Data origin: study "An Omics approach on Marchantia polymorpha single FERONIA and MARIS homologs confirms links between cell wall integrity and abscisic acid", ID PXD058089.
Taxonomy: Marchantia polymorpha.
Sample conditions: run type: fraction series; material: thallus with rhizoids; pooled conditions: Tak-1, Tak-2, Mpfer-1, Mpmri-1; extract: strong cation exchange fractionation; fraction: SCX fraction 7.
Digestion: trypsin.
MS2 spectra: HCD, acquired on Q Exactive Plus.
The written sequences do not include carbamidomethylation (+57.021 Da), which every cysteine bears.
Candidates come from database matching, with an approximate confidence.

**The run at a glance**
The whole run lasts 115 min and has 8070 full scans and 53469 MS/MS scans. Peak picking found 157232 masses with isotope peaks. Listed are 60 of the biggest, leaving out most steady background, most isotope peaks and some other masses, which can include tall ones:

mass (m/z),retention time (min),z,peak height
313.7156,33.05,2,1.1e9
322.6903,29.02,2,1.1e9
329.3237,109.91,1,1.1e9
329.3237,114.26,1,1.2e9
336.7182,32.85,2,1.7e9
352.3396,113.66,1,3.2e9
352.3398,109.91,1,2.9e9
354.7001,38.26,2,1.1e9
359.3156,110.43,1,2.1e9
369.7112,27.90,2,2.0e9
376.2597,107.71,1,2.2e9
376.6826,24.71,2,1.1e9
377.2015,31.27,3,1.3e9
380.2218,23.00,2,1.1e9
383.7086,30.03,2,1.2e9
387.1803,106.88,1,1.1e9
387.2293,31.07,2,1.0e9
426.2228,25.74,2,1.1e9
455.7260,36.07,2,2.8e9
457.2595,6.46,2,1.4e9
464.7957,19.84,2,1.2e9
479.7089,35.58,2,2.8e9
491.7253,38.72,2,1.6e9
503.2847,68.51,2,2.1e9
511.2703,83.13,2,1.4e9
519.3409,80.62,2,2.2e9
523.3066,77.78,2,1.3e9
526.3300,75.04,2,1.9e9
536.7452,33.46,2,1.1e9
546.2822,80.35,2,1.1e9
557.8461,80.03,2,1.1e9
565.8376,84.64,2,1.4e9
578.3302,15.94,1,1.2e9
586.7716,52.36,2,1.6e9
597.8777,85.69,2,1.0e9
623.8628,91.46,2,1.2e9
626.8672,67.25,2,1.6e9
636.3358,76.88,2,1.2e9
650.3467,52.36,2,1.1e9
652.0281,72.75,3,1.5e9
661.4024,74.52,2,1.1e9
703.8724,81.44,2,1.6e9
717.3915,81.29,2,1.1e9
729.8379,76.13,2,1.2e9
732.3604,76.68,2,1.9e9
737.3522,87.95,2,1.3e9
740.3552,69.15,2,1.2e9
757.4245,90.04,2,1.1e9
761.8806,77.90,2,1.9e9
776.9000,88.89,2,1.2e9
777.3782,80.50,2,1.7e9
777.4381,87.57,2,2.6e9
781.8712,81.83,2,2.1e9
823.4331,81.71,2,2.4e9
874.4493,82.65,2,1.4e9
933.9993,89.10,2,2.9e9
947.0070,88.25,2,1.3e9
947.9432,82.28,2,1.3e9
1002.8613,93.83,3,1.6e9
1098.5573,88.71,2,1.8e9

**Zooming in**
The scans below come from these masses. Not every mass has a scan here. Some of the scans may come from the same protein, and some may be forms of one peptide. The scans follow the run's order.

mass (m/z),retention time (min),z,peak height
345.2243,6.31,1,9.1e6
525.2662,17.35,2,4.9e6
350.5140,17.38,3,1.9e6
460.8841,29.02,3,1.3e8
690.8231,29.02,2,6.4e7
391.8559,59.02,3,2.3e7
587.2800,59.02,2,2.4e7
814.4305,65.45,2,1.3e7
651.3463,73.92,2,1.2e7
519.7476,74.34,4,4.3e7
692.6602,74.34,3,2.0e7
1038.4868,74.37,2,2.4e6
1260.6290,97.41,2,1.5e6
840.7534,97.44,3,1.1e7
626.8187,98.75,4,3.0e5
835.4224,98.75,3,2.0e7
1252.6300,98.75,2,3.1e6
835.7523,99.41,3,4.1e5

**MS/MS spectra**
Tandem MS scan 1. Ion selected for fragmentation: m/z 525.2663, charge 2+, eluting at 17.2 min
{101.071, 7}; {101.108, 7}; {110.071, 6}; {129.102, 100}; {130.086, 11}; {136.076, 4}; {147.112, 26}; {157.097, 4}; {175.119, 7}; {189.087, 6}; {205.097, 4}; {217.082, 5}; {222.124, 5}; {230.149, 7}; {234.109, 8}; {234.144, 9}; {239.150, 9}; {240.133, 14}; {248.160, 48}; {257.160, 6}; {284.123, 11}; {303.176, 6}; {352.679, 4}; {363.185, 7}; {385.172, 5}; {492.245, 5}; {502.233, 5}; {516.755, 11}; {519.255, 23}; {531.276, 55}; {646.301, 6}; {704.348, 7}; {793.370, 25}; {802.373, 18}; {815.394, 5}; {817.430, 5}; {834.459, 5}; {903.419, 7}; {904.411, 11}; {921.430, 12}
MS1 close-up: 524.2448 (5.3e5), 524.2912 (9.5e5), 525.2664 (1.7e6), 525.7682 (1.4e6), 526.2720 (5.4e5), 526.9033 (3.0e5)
Top candidate: KQFDPADTK [very high, 99%]
Protein: Serpin domain-containing protein (Mp_1g00380, A0AAF6AJY0)
Peak annotations: Imm-Q = 101.071, a1 = 101.108, y1-H2O = 129.102, y1-NH3 = 130.086, y1 = 147.112, internal-DT-CO = 189.087, internal-DT = 217.082, y2-H2O = 230.149, b2-H2O = 239.150, b2-NH3 = 240.133, y2 = 248.160, b2 = 257.160, internal-DPA = 284.123, y3 = 363.185, internal-PADT = 385.172, b4-NH3 = 502.233, precursor-NH3(2+) = 516.755, b4 = 519.255, y5 = 531.276, y6 = 646.301, y7 = 793.370, b7 = 802.373, b8 = 903.419, y8-NH3 = 904.411, y8 = 921.430

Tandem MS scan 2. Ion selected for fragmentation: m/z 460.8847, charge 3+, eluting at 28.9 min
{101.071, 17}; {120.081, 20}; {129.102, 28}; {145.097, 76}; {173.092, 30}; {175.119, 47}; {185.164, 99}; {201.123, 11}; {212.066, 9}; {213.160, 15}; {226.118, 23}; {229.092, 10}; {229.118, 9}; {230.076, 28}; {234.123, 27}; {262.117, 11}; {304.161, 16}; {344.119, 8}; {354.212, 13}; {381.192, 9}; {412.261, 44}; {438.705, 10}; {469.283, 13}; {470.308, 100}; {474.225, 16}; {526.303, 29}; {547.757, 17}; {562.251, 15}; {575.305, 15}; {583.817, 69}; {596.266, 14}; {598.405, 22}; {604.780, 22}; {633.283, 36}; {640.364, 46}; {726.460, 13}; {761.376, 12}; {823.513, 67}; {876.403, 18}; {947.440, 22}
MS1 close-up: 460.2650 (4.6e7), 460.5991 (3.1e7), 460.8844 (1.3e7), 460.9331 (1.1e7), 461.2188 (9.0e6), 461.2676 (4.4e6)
Top candidate: TANFADKAEEER [very high, 99%]
Protein: Serpin domain-containing protein (Mp_1g00380, A0AAF6AJY0)
Peak annotations: Imm-F = 120.081, a2 = 145.097, b2 = 173.092, y1 = 175.119, y2 = 304.161, y6(2+) = 381.192, y7(2+) = 438.705, y8(2+) = 474.225, y9(2+) = 547.757, y4 = 562.251, y10-NH3(2+) = 596.266, y10(2+) = 604.780, y5 = 633.283, y6 = 761.376, y7 = 876.403, y8 = 947.440
Probably mixed in: VLDNNPQKPVVR, charge 3, m/z 460.27; its peaks: b2 = 213.160, y4 = 470.308, y5 = 598.405, y6 = 726.460, y7 = 823.513

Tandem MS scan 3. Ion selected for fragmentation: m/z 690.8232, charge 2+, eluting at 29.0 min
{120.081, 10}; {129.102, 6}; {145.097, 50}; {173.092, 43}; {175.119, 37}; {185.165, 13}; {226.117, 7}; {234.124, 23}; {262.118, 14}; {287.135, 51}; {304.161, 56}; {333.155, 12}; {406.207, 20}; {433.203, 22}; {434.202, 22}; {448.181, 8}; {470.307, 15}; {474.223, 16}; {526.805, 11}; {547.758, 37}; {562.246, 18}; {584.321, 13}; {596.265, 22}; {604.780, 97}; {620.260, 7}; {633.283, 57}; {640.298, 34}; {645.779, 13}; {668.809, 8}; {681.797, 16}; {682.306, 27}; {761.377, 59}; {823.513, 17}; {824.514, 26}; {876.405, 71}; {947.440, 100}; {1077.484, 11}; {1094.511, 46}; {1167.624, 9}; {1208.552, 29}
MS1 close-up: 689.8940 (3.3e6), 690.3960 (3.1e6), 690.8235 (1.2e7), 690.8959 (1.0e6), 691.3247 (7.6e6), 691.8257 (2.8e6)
The same neutral mass as scan 2, at another charge and at about the same time. Shared peaks include that scan's y4, y5, y6, y7, y8, y8(2+), y9(2+) and y10(2+).
Top candidate: TANFADKAEEER [very high, 99%]
Protein: Serpin domain-containing protein (Mp_1g00380, A0AAF6AJY0)
Peak annotations: Imm-F = 120.081, a2 = 145.097, b2 = 173.092, y1 = 175.119, internal-NF-CO = 234.124, internal-NF = 262.118, b3 = 287.135, y2 = 304.161, internal-ANF = 333.155, a4 = 406.207, y3 = 433.203, b4 = 434.202, internal-NFAD = 448.181, y8(2+) = 474.223, y9(2+) = 547.758, y4 = 562.246, y10-NH3(2+) = 596.265, y10(2+) = 604.780, b6 = 620.260, y5 = 633.283, y11(2+) = 640.298, precursor-NH3(2+) = 682.306, y6 = 761.377, y7 = 876.405, y8 = 947.440, b10 = 1077.484, y9 = 1094.511, y10 = 1208.552

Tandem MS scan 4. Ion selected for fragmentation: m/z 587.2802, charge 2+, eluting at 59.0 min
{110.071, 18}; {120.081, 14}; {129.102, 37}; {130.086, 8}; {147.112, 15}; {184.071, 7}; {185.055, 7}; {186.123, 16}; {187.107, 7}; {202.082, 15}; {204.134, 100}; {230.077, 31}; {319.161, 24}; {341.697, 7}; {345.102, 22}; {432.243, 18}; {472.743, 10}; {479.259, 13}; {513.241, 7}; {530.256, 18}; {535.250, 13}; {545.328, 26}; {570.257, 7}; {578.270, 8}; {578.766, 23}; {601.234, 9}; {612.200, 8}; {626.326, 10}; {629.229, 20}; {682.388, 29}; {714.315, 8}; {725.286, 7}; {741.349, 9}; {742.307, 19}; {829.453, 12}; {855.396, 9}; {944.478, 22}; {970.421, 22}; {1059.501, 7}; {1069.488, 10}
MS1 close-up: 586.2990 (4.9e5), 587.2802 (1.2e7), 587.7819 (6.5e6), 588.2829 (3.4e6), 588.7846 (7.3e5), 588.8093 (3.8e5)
Top candidate: NDDFHLLDGK [very high, 99%]
Protein: Serpin domain-containing protein (Mp_1g00380, A0AAF6AJY0)
Peak annotations: Imm-H = 110.071, Imm-F = 120.081, y1-H2O = 129.102, y1-NH3 = 130.086, y1 = 147.112, y2-H2O = 186.123, y2-NH3 = 187.107, a2 = 202.082, y2 = 204.134, b2 = 230.077, y3 = 319.161, y6(2+) = 341.697, b3 = 345.102, y4 = 432.243, y8(2+) = 472.743, internal-HLLD = 479.259, internal-DFHL = 513.241, y9(2+) = 530.256, y5 = 545.328, precursor-H2O(2+) = 578.270, precursor-NH3(2+) = 578.766, a5 = 601.234, b5-NH3 = 612.200, b5 = 629.229, y6 = 682.388, a6 = 714.315, b6-NH3 = 725.286, b6 = 742.307, y7 = 829.453, b7 = 855.396, y8 = 944.478, b8 = 970.421, y9 = 1059.501

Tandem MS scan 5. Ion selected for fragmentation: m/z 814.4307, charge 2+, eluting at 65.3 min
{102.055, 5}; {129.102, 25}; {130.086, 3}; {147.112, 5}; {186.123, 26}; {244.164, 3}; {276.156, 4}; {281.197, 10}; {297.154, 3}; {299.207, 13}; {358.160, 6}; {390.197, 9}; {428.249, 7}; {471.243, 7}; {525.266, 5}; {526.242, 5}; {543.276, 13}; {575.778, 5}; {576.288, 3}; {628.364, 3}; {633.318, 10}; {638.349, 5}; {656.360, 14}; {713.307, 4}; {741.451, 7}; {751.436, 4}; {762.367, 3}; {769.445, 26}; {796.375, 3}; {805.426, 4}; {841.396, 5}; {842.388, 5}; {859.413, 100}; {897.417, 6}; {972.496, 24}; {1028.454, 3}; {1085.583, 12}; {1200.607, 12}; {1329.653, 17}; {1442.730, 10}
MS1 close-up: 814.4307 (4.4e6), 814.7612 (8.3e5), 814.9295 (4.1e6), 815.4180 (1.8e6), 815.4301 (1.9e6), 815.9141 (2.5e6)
Top candidate: GKIEDLLPEGSVNEK [very high, 99%]
Protein: Serpin domain-containing protein (Mp_1g00380, A0AAF6AJY0)
Peak annotations: Imm-E = 102.055, y1-H2O = 129.102, y1-NH3 = 130.086, y1 = 147.112, b2 = 186.123, y2 = 276.156, b3-H2O = 281.197, b3 = 299.207, internal-IED = 358.160, y3 = 390.197, b4 = 428.249, internal-IEDL = 471.243, b5-H2O = 525.266, b5 = 543.276, a6 = 628.364, y6 = 633.318, b6-H2O = 638.349, b6 = 656.360, a7 = 741.451, b7-H2O = 751.436, y7 = 762.367, b7 = 769.445, precursor-H2O(2+) = 805.426, y8-H2O = 841.396, y8-NH3 = 842.388, y8 = 859.413, y9 = 972.496, y10 = 1085.583, y11 = 1200.607, y12 = 1329.653, y13 = 1442.730

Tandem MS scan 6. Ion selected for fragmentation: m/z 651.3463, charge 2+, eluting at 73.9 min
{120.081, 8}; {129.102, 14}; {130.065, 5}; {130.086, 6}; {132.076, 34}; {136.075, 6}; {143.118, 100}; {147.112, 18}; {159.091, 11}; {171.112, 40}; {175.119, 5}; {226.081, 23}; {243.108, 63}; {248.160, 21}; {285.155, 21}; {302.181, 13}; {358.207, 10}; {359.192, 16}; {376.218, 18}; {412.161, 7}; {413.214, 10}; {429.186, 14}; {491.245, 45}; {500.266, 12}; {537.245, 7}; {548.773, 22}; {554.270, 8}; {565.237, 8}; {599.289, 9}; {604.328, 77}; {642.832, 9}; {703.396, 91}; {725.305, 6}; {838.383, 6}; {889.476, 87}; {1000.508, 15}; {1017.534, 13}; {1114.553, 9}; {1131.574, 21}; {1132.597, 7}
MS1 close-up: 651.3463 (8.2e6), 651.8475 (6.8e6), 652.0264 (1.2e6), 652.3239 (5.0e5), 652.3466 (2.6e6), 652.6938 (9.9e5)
Top candidate: GINQWVLDQTK [very high, 99%]
Protein: Serpin domain-containing protein (Mp_1g00380, A0AAF6AJY0)
Peak annotations: y1-H2O = 129.102, y1-NH3 = 130.086, a2 = 143.118, y1 = 147.112, Imm-W = 159.091, b2 = 171.112, internal-NQ = 243.108, y2 = 248.160, b3 = 285.155, y3-H2O = 358.207, y3-NH3 = 359.192, y3 = 376.218, b4 = 413.214, internal-NQW = 429.186, y4 = 491.245, y8-H2O(2+) = 500.266, b5 = 599.289, y5 = 604.328, precursor-NH3(2+) = 642.832, y6 = 703.396, y7 = 889.476, y8-NH3 = 1000.508, y8 = 1017.534, y9-NH3 = 1114.553, y9 = 1131.574

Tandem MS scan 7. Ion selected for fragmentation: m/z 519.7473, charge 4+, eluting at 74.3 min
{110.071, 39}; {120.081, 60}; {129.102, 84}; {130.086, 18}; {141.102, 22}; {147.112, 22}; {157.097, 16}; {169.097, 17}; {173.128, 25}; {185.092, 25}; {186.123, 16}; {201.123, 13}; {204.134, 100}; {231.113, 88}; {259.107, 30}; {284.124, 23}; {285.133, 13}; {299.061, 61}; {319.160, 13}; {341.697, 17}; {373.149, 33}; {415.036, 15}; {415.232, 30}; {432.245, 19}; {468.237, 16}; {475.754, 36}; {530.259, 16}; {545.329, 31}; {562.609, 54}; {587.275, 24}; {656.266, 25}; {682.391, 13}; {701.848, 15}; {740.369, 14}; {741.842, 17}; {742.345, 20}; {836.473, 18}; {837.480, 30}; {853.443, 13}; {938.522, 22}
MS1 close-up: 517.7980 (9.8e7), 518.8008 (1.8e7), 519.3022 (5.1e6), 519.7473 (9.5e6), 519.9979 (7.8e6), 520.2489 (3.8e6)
Relative to scan 4, this peptide measures about 902.41 Da heavier. The peaks in common include scan 4's y1, y2, y3, y4, y5, y6, y6(2+) and y9(2+).
Top candidate: QFDPADTKNDDFHLLDGK [very high, 99%]
Protein: Serpin domain-containing protein (Mp_1g00380, A0AAF6AJY0)
Peak annotations: Imm-H = 110.071, Imm-F = 120.081, y1-H2O = 129.102, y1-NH3 = 130.086, internal-PA-CO = 141.102, y1 = 147.112, internal-PA = 169.097, y2-H2O = 186.123, y2 = 204.134, b2-NH3 = 259.107, internal-DPA = 284.124, internal-FH = 285.133, y3 = 319.160, y6(2+) = 341.697, b3-H2O = 373.149, y7(2+) = 415.232, y4 = 432.245, y12(3+) = 468.237, y9(2+) = 530.259, y5 = 545.329, y15(3+) = 562.609, y10(2+) = 587.275, b6-H2O = 656.266, y6 = 682.391, y12(2+) = 701.848

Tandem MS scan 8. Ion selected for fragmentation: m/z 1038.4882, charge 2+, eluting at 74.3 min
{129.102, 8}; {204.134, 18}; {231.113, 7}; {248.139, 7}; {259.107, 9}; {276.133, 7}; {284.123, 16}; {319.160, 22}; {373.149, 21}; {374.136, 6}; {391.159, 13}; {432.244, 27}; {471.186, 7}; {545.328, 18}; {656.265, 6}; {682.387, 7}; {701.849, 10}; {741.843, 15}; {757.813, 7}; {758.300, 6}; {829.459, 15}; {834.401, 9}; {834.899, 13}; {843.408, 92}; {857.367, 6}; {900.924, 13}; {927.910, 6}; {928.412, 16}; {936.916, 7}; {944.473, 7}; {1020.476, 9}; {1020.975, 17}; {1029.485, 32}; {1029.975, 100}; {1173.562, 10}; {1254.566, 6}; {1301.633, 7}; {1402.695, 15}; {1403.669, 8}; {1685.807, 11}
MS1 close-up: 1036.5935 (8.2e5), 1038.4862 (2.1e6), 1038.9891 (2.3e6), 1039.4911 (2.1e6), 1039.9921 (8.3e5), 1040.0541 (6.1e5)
The same neutral mass as scan 7, at another charge and at about the same time. Shared peaks include scan 7's y2, y3, y4, y5, y6 and y12(2+).
Top candidate: QFDPADTKNDDFHLLDGK [very high, 99%]
Protein: Serpin domain-containing protein (Mp_1g00380, A0AAF6AJY0)
Peak annotations: y1-H2O = 129.102, y2 = 204.134, a2 = 248.139, b2-NH3 = 259.107, b2 = 276.133, internal-DPA = 284.123, y3 = 319.160, b3-H2O = 373.149, b3-NH3 = 374.136, b3 = 391.159, y4 = 432.244, b4-NH3 = 471.186, y5 = 545.328, b6-H2O = 656.265, y6 = 682.387, y12(2+) = 701.849, b13-NH3(2+) = 757.813, b7-NH3 = 758.300, y7 = 829.459, y15-H2O(2+) = 834.401, y15-NH3(2+) = 834.899, y15(2+) = 843.408, y16(2+) = 900.924, b16-H2O(2+) = 927.910, b16-NH3(2+) = 928.412, b16(2+) = 936.916, y8 = 944.473, precursor-H2O(2+) = 1029.485, precursor-NH3(2+) = 1029.975, y10 = 1173.562, y11 = 1301.633, y12 = 1402.695, y15 = 1685.807

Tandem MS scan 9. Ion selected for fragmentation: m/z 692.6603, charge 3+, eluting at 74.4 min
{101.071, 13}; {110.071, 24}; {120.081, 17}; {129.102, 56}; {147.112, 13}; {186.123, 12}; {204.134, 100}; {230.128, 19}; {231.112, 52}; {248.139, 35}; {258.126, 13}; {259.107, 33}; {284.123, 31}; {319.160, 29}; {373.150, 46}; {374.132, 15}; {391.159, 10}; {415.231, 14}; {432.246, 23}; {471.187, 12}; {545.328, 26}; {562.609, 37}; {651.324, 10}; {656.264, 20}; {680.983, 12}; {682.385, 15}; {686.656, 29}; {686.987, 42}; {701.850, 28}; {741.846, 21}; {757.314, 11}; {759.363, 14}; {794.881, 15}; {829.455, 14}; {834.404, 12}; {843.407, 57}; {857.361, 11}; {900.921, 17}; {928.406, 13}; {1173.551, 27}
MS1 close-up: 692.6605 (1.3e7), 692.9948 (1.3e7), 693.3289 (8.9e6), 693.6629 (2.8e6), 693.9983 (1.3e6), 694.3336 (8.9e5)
The same neutral mass as scan 7, at another charge and at about the same time. Shared peaks include scan 7's y2, y3, y4, y5, y6, y7(2+), y12(2+) and y15(3+).
Top candidate: QFDPADTKNDDFHLLDGK [very high, 99%]
Protein: Serpin domain-containing protein (Mp_1g00380, A0AAF6AJY0)
Peak annotations: a1 = 101.071, Imm-H = 110.071, Imm-F = 120.081, y1-H2O = 129.102, y1 = 147.112, y2-H2O = 186.123, y2 = 204.134, a2 = 248.139, b2-H2O = 258.126, b2-NH3 = 259.107, internal-DPA = 284.123, y3 = 319.160, b3-H2O = 373.150, b3-NH3 = 374.132, b3 = 391.159, y7(2+) = 415.231, y4 = 432.246, b4-NH3 = 471.187, y5 = 545.328, y15(3+) = 562.609, y11(2+) = 651.324, b6-H2O = 656.264, y6 = 682.385, precursor-H2O(3+) = 686.656, precursor-NH3(3+) = 686.987, y12(2+) = 701.850, b7-H2O = 757.314, y13(2+) = 759.363, y14(2+) = 794.881, y7 = 829.455, y15-H2O(2+) = 834.404, y15(2+) = 843.407, y16(2+) = 900.921, b16-NH3(2+) = 928.406, y10 = 1173.551

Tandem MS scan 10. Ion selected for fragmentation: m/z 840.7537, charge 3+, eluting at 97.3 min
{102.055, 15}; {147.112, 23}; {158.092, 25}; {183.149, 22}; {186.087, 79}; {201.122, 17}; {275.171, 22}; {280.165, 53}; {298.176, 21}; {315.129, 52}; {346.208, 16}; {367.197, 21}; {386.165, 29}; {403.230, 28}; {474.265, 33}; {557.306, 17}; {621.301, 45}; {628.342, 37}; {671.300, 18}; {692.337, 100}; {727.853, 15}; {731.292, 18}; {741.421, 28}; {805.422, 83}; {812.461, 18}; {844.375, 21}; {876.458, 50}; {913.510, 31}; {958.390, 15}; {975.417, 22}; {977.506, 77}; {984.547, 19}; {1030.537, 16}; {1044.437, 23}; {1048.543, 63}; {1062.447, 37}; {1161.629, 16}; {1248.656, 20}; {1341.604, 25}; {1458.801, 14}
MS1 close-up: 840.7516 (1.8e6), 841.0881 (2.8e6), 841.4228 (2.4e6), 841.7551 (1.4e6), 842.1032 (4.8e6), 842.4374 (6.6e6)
Top candidate: NAEASGNSLMSPISIATALAM(+15.99)AGAGAK [very high, 99%]
Protein: Serpin domain-containing protein (Mp_1g00380, A0AAF6AJY0)
Peak annotations: Imm-E = 102.055, y1 = 147.112, a2 = 158.092, b2 = 186.087, y2-NH3 = 201.122, y3 = 275.171, internal-SPI-H2O = 280.165, internal-SPI = 298.176, b3 = 315.129, y4 = 346.208, b4 = 386.165, y5 = 403.230, y6 = 474.265, y7-CH4SO = 557.306, y7 = 621.301, y8-CH4SO = 628.342, y8 = 692.337, b8 = 731.292, y9-CH4SO = 741.421, y9 = 805.422, y10-CH4SO = 812.461, b9 = 844.375, y10 = 876.458, y11-CH4SO = 913.510, b10-NH3 = 958.390, b10 = 975.417, y11 = 977.506, y12-CH4SO = 984.547, y12-H2O = 1030.537, b11-H2O = 1044.437, y12 = 1048.543, b11 = 1062.447, y13 = 1161.629, y14 = 1248.656, b14-H2O = 1341.604, y16 = 1458.801

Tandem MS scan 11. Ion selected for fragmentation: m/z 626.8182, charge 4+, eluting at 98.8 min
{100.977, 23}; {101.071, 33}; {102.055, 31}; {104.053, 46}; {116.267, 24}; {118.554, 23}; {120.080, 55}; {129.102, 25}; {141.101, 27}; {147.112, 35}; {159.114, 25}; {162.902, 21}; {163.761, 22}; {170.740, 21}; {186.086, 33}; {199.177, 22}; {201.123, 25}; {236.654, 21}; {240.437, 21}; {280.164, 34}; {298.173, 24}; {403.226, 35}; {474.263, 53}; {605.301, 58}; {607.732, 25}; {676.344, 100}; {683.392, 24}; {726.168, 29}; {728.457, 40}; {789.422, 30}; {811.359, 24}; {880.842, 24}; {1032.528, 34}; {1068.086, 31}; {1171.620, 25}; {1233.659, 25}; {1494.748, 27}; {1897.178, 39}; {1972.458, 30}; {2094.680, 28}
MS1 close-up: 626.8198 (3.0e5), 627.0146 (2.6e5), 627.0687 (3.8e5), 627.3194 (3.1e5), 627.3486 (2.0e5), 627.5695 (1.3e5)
Relative to scan 10, this peptide measures about 16.00 Da lighter. Recurring here: that scan's b2, y1, y5 and y6. Shifted by that mass: that scan's y7 to 605.301, y8 to 676.344, y9 to 789.422.
Top candidate: NAEASGNSLMSPISIATALAMAGAGAK [high, 90%]
Protein: Serpin domain-containing protein (Mp_1g00380, A0AAF6AJY0)
Peak annotations: Imm-E = 102.055, Imm-M = 104.053, y1-H2O = 129.102, y1 = 147.112, b2 = 186.086, y2-NH3 = 201.123, internal-SPI-H2O = 280.164, internal-SPI = 298.173, y5 = 403.226, y6 = 474.263, y7 = 605.301, y8 = 676.344, y9 = 789.422

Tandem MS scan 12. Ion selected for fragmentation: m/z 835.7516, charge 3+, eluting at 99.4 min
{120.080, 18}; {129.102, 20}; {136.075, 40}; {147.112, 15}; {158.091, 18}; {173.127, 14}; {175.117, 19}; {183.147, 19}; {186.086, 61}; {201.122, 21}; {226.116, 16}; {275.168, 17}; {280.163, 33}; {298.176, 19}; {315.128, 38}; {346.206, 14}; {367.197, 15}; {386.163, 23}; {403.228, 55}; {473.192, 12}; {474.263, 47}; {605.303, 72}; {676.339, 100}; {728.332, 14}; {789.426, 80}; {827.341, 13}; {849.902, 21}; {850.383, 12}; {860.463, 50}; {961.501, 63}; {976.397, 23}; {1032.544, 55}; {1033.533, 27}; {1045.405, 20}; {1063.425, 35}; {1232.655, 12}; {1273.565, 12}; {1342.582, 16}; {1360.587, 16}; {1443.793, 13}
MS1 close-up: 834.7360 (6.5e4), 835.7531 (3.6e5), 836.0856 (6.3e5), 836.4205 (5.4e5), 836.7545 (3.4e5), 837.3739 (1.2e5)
Compared with scan 11, this peptide measures about 0.99 Da heavier. The peaks in common include scan 11's b2, y1, y5, y6, y7, y8 and y9.
Top candidate: NAEASGN(+0.98)SLMSPISIATALAMAGAGAK [high, 95%]
Protein: Serpin domain-containing protein (Mp_1g00380, A0AAF6AJY0)
Peak annotations: y1-H2O = 129.102, y1 = 147.112, a2 = 158.091, b2 = 186.086, y2-NH3 = 201.122, y3 = 275.168, internal-SPI-H2O = 280.163, internal-SPI = 298.176, b3 = 315.128, y4 = 346.206, b4 = 386.163, y5 = 403.228, b5 = 473.192, y6 = 474.263, y7 = 605.303, y8 = 676.339, y9 = 789.426, b9-H2O = 827.341, y10 = 860.463, y11 = 961.501, b10 = 976.397, y12 = 1032.544, b11 = 1063.425, y14 = 1232.655, b13 = 1273.565, b14-H2O = 1342.582, b14 = 1360.587

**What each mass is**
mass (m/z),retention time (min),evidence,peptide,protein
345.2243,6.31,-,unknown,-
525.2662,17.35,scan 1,KQFDPADTK,Serpin domain-containing protein (A0AAF6AJY0)
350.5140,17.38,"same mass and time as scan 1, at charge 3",KQFDPADTK,Serpin domain-containing protein (A0AAF6AJY0)
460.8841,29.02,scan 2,TANFADKAEEER,Serpin domain-containing protein (A0AAF6AJY0)
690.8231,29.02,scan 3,TANFADKAEEER,Serpin domain-containing protein (A0AAF6AJY0)
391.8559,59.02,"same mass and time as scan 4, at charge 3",NDDFHLLDGK,Serpin domain-containing protein (A0AAF6AJY0)
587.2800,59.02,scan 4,NDDFHLLDGK,Serpin domain-containing protein (A0AAF6AJY0)
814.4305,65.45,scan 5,GKIEDLLPEGSVNEK,Serpin domain-containing protein (A0AAF6AJY0)
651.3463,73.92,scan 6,GINQWVLDQTK,Serpin domain-containing protein (A0AAF6AJY0)
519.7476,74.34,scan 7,QFDPADTKNDDFHLLDGK,Serpin domain-containing protein (A0AAF6AJY0)
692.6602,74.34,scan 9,QFDPADTKNDDFHLLDGK,Serpin domain-containing protein (A0AAF6AJY0)
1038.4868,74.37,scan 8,QFDPADTKNDDFHLLDGK,Serpin domain-containing protein (A0AAF6AJY0)
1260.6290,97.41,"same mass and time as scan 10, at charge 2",NAEASGNSLMSPISIATALAM(+15.99)AGAGAK,Serpin domain-containing protein (A0AAF6AJY0)
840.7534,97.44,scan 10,NAEASGNSLMSPISIATALAM(+15.99)AGAGAK,Serpin domain-containing protein (A0AAF6AJY0)
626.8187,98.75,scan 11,NAEASGNSLMSPISIATALAMAGAGAK,Serpin domain-containing protein (A0AAF6AJY0)
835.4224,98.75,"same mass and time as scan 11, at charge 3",NAEASGNSLMSPISIATALAMAGAGAK,Serpin domain-containing protein (A0AAF6AJY0)
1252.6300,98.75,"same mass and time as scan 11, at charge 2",NAEASGNSLMSPISIATALAMAGAGAK,Serpin domain-containing protein (A0AAF6AJY0)
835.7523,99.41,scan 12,NAEASGN(+0.98)SLMSPISIATALAMAGAGAK,Serpin domain-containing protein (A0AAF6AJY0)

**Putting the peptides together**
- Scans 1, 2, 3, 4, 5, 6, 7, 8, 9, 10, 11 and 12: 7 peptides of Serpin domain-containing protein (Mp_1g00380, A0AAF6AJY0). These scans cover residues 25-51, 125-136, 138-163 and 180-198 of its 393 residues.